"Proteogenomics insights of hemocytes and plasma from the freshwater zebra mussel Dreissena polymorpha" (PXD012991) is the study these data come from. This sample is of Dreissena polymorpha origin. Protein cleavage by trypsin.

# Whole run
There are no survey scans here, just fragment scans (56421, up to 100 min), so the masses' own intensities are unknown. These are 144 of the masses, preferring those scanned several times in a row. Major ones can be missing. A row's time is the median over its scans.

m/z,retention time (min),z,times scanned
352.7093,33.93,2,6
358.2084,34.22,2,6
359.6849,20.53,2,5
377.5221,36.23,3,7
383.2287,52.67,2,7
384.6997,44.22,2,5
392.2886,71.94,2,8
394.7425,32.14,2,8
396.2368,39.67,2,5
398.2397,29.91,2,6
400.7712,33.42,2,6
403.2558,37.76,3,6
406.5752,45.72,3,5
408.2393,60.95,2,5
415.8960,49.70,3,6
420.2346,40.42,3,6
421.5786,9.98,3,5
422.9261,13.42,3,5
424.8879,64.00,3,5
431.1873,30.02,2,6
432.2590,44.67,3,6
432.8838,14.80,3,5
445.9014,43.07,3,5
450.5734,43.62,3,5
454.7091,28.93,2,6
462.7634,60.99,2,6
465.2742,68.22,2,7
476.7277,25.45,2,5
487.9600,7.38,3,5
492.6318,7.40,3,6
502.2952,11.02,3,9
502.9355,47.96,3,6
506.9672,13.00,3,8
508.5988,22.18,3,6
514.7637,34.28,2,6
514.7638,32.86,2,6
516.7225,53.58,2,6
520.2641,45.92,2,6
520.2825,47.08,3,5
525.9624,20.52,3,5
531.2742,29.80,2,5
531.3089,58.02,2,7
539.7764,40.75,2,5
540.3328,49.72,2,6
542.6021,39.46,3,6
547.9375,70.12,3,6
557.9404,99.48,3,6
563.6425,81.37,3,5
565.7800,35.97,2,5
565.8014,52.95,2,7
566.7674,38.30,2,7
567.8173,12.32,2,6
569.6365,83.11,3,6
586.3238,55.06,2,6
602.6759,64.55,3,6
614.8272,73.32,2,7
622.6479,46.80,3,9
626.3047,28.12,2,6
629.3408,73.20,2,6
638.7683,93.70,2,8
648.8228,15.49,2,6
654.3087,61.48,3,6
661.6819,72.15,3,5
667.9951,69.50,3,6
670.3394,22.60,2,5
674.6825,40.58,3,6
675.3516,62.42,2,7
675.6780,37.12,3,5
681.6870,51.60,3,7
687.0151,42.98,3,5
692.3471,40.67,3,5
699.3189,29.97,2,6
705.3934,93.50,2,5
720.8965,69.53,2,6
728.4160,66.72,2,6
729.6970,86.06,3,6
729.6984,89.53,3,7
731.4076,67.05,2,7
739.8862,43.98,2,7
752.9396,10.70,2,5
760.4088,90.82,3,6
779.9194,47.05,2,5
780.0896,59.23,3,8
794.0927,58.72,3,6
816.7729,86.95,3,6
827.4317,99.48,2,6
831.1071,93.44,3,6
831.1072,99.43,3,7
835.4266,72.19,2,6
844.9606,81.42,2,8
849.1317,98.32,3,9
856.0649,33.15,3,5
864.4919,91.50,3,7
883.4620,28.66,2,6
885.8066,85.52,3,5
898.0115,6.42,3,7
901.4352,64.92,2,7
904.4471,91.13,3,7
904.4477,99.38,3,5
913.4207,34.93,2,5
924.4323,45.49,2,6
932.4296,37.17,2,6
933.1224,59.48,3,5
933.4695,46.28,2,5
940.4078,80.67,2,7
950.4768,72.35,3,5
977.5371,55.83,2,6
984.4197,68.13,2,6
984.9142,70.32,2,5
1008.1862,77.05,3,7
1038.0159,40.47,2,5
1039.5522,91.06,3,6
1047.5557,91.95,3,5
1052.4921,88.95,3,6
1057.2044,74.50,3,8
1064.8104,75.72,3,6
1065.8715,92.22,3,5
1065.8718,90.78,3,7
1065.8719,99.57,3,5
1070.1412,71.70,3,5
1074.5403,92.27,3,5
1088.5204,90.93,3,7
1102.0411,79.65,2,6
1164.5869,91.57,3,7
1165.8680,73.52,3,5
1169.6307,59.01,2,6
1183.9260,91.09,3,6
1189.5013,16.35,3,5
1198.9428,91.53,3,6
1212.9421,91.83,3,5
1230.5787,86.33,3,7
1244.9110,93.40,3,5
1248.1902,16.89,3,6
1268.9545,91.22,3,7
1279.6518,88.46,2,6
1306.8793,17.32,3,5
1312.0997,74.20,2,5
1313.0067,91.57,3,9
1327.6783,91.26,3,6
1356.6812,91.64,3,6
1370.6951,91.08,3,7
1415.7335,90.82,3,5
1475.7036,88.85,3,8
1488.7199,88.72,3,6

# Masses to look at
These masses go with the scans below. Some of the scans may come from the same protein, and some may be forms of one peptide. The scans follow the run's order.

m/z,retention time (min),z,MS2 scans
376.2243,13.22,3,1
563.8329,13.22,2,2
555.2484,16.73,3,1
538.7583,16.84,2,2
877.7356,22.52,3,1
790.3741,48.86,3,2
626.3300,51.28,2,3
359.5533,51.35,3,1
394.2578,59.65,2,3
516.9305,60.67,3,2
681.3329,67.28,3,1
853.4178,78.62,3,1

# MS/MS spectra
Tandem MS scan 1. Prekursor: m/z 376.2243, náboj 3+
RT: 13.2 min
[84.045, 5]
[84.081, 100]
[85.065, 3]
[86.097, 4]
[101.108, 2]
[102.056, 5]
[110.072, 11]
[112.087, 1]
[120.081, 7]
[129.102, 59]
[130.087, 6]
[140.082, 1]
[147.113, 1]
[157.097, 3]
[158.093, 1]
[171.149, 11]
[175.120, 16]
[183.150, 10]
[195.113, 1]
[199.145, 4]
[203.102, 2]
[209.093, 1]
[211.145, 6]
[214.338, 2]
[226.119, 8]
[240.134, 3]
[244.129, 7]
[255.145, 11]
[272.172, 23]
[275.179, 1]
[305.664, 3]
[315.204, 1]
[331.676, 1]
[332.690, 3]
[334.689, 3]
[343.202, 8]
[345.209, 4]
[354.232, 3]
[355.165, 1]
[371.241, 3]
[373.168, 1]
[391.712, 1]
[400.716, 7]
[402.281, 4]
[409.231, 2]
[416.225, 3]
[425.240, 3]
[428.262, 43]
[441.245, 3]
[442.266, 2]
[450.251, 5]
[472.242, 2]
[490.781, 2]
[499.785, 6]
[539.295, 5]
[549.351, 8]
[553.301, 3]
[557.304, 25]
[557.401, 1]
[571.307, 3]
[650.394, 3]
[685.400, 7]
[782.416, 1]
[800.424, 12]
Fragment matches: {"175.120": "y1", "272.172": "y2", "371.241": "y3", "428.262": "y4", "557.304": "y5", "685.400": "y6", "343.202": "y6++", "800.424": "y7", "400.716": "y7++", "450.251": "y8++", "499.785": "y9++", "442.266": "b4", "158.093": "y1-NH3", "255.145": "y2-NH3", "539.295": "y5-H2O", "334.689": "y6-NH3++", "782.416": "y7-H2O", "391.712": "y7-H2O++", "441.245": "y8-H2O++", "490.781": "y9-H2O++", "211.145": "b2-NH3", "425.240": "b4-NH3", "101.108": "a1", "472.242": "VDKE internal", "84.045": "imm. E-H2O", "84.081": "imm. K-NH3", "102.056": "imm. E", "112.087": "imm. R-NH3"}
Call: KVVDKEGVPR
Certainty: 0.99

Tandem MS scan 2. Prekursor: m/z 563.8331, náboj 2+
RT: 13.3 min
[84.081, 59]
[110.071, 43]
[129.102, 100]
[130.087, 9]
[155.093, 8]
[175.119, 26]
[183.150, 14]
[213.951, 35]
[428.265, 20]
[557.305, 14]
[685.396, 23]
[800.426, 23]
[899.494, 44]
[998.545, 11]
The same neutral mass as scan 1, in a different charge state and at about the same time. Recurring here: scan 1's y1, y4, y5, y6 and y7.
Fragment matches: {"175.119": "y1", "428.265": "y4", "557.305": "y5", "685.396": "y6", "800.426": "y7", "899.494": "y8", "998.545": "y9", "84.081": "imm. K-NH3"}
Call: KVVDKEGVPR
Certainty: 0.99

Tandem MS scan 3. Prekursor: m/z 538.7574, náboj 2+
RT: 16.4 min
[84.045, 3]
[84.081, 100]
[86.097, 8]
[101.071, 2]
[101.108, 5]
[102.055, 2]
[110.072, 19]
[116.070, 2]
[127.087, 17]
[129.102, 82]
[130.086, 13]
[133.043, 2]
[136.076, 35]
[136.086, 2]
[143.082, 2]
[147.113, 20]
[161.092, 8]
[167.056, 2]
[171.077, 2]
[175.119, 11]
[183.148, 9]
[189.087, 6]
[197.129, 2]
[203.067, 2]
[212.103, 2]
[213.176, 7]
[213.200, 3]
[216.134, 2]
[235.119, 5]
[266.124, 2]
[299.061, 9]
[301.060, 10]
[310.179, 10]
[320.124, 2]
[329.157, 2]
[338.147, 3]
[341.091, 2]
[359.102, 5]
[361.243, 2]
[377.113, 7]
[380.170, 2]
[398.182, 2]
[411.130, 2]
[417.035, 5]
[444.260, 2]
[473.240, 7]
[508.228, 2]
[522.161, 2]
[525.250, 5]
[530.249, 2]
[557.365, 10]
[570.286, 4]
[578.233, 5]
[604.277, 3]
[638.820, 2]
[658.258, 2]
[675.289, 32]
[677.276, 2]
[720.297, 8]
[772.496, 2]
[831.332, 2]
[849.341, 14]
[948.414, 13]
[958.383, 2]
Fragment matches: {"147.113": "y1", "310.179": "y2", "473.240": "y3", "720.297": "y5", "849.341": "y6", "948.414": "y7", "604.277": "b5", "129.102": "y1-H2O", "130.086": "y1-NH3", "831.332": "y6-H2O", "101.108": "a1", "530.249": "prec-NH3++", "359.102": "ESC[Carbamidomethyl]-H2O internal", "377.113": "ESC[Carbamidomethyl] internal", "84.045": "imm. E-H2O", "84.081": "imm. K-NH3", "102.055": "imm. E", "133.043": "imm. C(cam)", "136.076": "imm. Y"}
Call: KVESC[Carbamidomethyl]YYK
Certainty: 0.99

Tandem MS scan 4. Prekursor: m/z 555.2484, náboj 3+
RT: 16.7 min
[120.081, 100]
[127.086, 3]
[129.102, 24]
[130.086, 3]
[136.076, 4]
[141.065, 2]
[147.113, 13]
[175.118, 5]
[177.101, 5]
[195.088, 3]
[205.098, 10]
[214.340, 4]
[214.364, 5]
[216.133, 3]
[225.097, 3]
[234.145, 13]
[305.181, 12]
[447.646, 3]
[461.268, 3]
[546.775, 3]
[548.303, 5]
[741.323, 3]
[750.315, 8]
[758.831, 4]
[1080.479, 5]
Fragment matches: {"147.113": "y1", "234.145": "y2", "305.181": "y3", "461.268": "y5", "548.303": "y6", "1080.479": "y11", "758.831": "y16++", "205.098": "b2", "129.102": "y1-H2O", "130.086": "y1-NH3", "216.133": "y2-H2O", "750.315": "b16-H2O++", "177.101": "a2", "195.088": "GH internal", "225.097": "HS internal", "120.081": "imm. F"}
Call: FGNAGHSTNDDSGVASK
Certainty: 0.99

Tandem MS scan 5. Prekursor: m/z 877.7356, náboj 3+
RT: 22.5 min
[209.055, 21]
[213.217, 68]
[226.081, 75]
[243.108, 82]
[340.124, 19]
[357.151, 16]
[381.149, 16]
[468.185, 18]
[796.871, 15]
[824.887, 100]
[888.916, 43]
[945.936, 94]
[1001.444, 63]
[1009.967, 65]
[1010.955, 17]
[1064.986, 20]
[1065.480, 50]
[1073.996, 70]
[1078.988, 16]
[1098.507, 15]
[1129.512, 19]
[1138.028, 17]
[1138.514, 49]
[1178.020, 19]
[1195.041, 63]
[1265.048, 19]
Fragment matches: {"824.887": "y13++", "888.916": "y14++", "945.936": "y15++", "1009.967": "y16++", "1073.996": "y17++", "1138.028": "y18++", "1195.041": "y19++", "243.108": "b2", "357.151": "b3", "1098.507": "y8-NH3", "1001.444": "y16-NH3++", "1065.480": "y17-NH3++", "1129.512": "y18-NH3++", "226.081": "b2-NH3", "340.124": "b3-NH3", "468.185": "b4-NH3"}
Call: NQNQQQNQGGYQQNQQNWNRR
Certainty: 0.90

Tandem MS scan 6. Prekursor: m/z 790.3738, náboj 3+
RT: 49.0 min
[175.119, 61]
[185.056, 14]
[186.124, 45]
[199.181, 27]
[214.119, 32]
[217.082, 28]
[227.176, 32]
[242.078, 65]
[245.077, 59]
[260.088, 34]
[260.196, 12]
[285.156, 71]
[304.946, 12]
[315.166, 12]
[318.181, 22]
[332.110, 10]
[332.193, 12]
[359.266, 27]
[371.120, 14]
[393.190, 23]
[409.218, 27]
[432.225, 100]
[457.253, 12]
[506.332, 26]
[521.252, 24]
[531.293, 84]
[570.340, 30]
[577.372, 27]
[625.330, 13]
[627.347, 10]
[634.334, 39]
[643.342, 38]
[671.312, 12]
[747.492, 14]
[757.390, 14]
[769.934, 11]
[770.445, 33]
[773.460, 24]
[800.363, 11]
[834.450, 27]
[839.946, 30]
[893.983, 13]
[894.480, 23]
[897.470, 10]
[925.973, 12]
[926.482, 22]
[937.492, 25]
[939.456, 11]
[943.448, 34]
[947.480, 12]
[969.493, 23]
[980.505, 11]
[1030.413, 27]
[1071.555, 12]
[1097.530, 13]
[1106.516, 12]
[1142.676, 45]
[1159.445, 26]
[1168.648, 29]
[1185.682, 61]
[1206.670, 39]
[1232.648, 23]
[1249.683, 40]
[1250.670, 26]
Fragment matches: no ion series assigned
Call: unidentified

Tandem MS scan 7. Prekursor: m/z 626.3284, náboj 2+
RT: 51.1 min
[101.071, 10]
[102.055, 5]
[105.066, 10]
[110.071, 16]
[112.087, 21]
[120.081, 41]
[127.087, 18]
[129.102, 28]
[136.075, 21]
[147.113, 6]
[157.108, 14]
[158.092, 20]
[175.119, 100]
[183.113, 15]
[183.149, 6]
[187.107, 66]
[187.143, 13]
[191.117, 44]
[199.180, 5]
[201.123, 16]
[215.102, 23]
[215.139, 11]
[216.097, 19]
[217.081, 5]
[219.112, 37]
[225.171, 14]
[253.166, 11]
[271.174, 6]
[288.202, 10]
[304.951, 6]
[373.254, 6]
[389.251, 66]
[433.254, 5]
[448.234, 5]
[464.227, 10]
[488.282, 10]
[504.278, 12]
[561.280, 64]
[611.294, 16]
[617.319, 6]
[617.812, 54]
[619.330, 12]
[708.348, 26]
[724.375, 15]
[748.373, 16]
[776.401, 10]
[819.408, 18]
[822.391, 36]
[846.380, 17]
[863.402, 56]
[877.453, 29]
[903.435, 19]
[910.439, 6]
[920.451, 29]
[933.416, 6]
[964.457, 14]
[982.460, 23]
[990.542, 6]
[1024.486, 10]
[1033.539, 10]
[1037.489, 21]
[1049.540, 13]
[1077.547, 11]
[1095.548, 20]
Fragment matches: {"175.119": "y1", "288.202": "y2", "389.251": "y3", "504.278": "y4", "819.408": "y6", "982.460": "y7", "1095.548": "y8", "433.254": "b3", "619.330": "b4", "748.373": "b5", "863.402": "b6", "964.457": "b7", "1077.547": "b8", "157.108": "y1-H2O", "158.092": "y1-NH3", "271.174": "y2-NH3", "253.166": "b2-NH3", "846.380": "b6-NH3", "1049.540": "a8", "617.319": "prec-H2O++", "617.812": "prec-NH3++", "102.055": "imm. E", "112.087": "imm. R-NH3", "136.075": "imm. Y"}
Call: RLYWEDTLR
Certainty: 0.99
Probably mixed in: EVNGELYC[Carbamidomethyl]LR (2+), giving y3 448.234, y4 611.294, y7 910.439, y8 1024.486

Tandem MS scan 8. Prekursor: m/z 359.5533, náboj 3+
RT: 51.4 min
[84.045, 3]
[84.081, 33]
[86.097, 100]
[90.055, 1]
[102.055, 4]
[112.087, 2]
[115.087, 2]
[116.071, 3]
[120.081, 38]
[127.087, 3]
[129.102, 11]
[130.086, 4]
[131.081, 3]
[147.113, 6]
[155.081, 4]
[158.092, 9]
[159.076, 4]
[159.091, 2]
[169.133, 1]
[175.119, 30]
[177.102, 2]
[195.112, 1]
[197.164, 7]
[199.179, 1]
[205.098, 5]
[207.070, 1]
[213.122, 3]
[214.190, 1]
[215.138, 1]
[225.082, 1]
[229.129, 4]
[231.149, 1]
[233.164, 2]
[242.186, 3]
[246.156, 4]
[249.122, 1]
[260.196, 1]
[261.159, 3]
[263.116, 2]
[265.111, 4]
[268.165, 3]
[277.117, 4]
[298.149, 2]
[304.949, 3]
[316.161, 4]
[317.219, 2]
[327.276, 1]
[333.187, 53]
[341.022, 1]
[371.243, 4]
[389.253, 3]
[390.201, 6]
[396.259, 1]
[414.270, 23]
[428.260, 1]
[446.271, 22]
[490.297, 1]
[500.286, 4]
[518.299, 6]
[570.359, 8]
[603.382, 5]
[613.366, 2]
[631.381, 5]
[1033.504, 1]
Fragment matches: {"175.119": "y1", "246.156": "y2", "333.187": "y3", "446.271": "y4", "242.186": "b2", "389.253": "b3", "518.299": "b4", "631.381": "b5", "158.092": "y1-NH3", "229.129": "y2-NH3", "316.161": "y3-NH3", "428.260": "y4-H2O", "371.243": "b3-H2O", "500.286": "b4-H2O", "613.366": "b5-H2O", "214.190": "a2", "603.382": "a5", "131.081": "SA-CO internal", "159.076": "SA internal", "233.164": "LF-CO internal", "249.122": "FE-CO internal", "261.159": "LF internal", "277.117": "FE internal", "390.201": "LFE internal", "84.045": "imm. E-H2O", "84.081": "imm. K-NH3", "86.097": "imm. L/I", "102.055": "imm. E", "112.087": "imm. R-NH3", "120.081": "imm. F"}
Call: KLFEIISAR
Certainty: 0.99

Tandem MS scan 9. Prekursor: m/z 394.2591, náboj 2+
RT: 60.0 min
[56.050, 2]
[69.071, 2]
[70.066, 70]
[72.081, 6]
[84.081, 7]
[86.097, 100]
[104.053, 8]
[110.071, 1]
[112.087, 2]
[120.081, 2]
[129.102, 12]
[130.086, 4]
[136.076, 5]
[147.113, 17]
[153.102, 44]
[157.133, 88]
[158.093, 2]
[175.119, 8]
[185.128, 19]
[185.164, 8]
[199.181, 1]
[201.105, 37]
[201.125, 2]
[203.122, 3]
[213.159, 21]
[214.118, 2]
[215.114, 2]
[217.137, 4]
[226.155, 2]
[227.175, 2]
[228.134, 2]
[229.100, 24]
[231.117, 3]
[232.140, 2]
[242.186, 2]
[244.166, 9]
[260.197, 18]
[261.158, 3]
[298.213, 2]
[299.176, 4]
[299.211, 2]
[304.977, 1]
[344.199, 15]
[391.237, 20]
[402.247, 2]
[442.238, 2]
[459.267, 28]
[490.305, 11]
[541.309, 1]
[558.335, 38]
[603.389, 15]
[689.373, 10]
Fragment matches: {"147.113": "y1", "260.197": "y2", "391.237": "y3", "490.305": "y4", "603.389": "y5", "185.128": "b2", "298.213": "b3", "129.102": "y1-H2O", "130.086": "y1-NH3", "242.186": "y2-H2O", "157.133": "a2", "185.164": "LV-CO internal", "199.181": "IL-CO internal", "203.122": "VM-CO internal", "213.159": "LV internal", "227.175": "IL internal", "231.117": "VM internal", "344.199": "LVM internal", "72.081": "imm. V", "84.081": "imm. K-NH3", "86.097": "imm. L/I", "104.053": "imm. M"}
Call: AILVMLK
Certainty: 0.80
Competing matches: other (confidence 0.20)

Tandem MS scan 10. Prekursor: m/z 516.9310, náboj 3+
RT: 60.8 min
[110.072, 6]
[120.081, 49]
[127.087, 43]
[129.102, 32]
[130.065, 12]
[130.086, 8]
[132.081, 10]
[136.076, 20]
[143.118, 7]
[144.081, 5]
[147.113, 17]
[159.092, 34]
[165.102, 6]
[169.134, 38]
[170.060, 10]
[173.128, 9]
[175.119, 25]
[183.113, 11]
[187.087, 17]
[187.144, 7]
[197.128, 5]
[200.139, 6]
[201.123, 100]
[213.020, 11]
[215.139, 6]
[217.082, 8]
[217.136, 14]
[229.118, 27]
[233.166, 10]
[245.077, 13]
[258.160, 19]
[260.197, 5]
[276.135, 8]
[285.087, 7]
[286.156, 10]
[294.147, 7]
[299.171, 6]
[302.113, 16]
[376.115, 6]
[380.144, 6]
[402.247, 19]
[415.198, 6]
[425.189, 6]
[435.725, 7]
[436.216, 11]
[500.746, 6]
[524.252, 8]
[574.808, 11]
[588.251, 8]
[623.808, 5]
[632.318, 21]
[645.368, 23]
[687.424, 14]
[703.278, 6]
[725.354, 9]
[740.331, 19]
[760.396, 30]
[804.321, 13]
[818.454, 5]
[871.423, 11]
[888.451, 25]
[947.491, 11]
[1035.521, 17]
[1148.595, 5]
Fragment matches: {"175.119": "y1", "402.247": "y3", "645.368": "y5", "760.396": "y6", "888.451": "y7", "1035.521": "y8", "1148.595": "y9", "574.808": "y9++", "632.318": "y10++", "725.354": "y11++", "286.156": "b2", "871.423": "y7-NH3", "435.725": "y7-H2O++", "436.216": "y7-NH3++", "623.808": "y10-NH3++", "258.160": "a2", "415.198": "WDL internal", "120.081": "imm. F", "159.092": "imm. W"}
Call: VWDLFQDKDQVR
Certainty: 0.99

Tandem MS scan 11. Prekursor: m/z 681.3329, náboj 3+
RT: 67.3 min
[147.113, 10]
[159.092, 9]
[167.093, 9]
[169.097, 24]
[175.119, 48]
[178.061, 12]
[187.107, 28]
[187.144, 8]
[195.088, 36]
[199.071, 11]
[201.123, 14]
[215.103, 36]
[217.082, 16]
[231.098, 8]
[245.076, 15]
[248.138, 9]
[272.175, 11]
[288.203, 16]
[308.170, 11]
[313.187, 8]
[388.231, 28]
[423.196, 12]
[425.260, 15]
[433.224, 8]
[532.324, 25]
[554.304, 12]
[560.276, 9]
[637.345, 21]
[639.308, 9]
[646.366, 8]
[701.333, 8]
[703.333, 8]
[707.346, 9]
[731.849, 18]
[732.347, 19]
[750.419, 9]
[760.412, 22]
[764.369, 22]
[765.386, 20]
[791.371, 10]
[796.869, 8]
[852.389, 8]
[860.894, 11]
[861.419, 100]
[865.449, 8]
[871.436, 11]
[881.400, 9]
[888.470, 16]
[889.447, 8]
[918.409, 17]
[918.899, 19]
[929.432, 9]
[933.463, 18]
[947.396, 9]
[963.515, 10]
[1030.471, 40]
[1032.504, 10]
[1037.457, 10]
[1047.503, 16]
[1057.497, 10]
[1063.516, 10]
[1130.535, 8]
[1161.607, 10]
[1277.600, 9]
Fragment matches: {"175.119": "y1", "288.203": "y2", "532.324": "y4", "646.366": "y5", "760.412": "y6", "888.470": "y7", "1161.607": "y10", "217.082": "b2", "881.400": "b8", "871.436": "y7-NH3", "199.071": "b2-H2O", "1037.457": "b10-H2O"}
Call: [Acetyl]-SSEGVEHLSSVQNNPFIR
Certainty: 0.90

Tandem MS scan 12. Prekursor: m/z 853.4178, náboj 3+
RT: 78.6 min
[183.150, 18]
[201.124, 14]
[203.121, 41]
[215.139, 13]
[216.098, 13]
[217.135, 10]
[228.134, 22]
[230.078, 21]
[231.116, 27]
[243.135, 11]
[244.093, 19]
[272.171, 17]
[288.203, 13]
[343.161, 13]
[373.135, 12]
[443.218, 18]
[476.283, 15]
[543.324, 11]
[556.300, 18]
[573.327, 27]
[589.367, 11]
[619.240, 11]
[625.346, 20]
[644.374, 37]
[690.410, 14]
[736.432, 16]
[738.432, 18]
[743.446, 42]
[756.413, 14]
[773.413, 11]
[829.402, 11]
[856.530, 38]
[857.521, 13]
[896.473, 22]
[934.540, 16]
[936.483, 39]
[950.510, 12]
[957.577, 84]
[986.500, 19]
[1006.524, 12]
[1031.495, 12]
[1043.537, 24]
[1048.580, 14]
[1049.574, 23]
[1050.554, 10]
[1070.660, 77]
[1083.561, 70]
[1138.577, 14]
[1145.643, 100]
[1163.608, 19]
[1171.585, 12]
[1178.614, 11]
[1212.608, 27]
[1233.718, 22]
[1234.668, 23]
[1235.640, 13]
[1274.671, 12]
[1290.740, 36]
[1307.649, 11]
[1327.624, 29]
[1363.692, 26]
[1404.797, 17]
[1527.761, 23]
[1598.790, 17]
Fragment matches: {"443.218": "y3", "556.300": "y4", "756.413": "y6", "986.500": "y8", "1083.561": "y9", "1212.608": "y10", "1327.624": "y11", "1527.761": "y13", "1598.790": "y14", "231.116": "b2", "829.402": "b7", "1031.495": "b9", "203.121": "a2", "373.135": "NEE internal"}
Call: MVINEELMASLDEPTETVIMHR
Certainty: 0.99

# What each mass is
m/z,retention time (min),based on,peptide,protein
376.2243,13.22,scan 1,KVVDKEGVPR,Eukaryotic translation initiation factor 3 subunit C (A0A9D4MRZ6)
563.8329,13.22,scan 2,KVVDKEGVPR,Eukaryotic translation initiation factor 3 subunit C (A0A9D4MRZ6)
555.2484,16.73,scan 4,FGNAGHSTNDDSGVASK,Uncharacterized protein (A0A9D4F979)
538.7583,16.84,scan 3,KVESC[Carbamidomethyl]YYK,Eukaryotic translation initiation factor 3 subunit C (A0A9D4MRZ6)
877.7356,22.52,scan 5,NQNQQQNQGGYQQNQQNWNRR,Eukaryotic translation initiation factor 3 subunit C (A0A9D4MRZ6)
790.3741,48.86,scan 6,unknown,-
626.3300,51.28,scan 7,RLYWEDTLR,Uncharacterized protein (A0A9D4FGY2)
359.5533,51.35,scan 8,KLFEIISAR,Eukaryotic translation initiation factor 3 subunit C (A0A9D4MRZ6)
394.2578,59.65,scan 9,AILVMLK (uncertain),"Eukaryotic translation initiation factor 3 subunit C (A0A9D4MRZ6), if the peptide is right"
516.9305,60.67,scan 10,VWDLFQDKDQVR,Eukaryotic translation initiation factor 3 subunit C (A0A9D4MRZ6)
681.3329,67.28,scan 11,[Acetyl]-SSEGVEHLSSVQNNPFIR,Uncharacterized protein (A0A9D4F979)
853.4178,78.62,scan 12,MVINEELMASLDEPTETVIMHR,Eukaryotic translation initiation factor 3 subunit C (A0A9D4MRZ6)

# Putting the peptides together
- Scans 1, 2, 3, 5, 8, 10 and 12: 6 peptides of Eukaryotic translation initiation factor 3 subunit C (DPMN_006469, A0A9D4MRZ6). These scans cover residues 144-153, 363-371, 535-542, 768-779, 828-849 and 889-909 of its 924 residues. Scan 9 may belong here too.
- Scans 4 and 11: 2 peptides of Uncharacterized protein (DPMN_145835, A0A9D4F979). These scans cover residues 2-19 and 113-129 of its 1028 residues.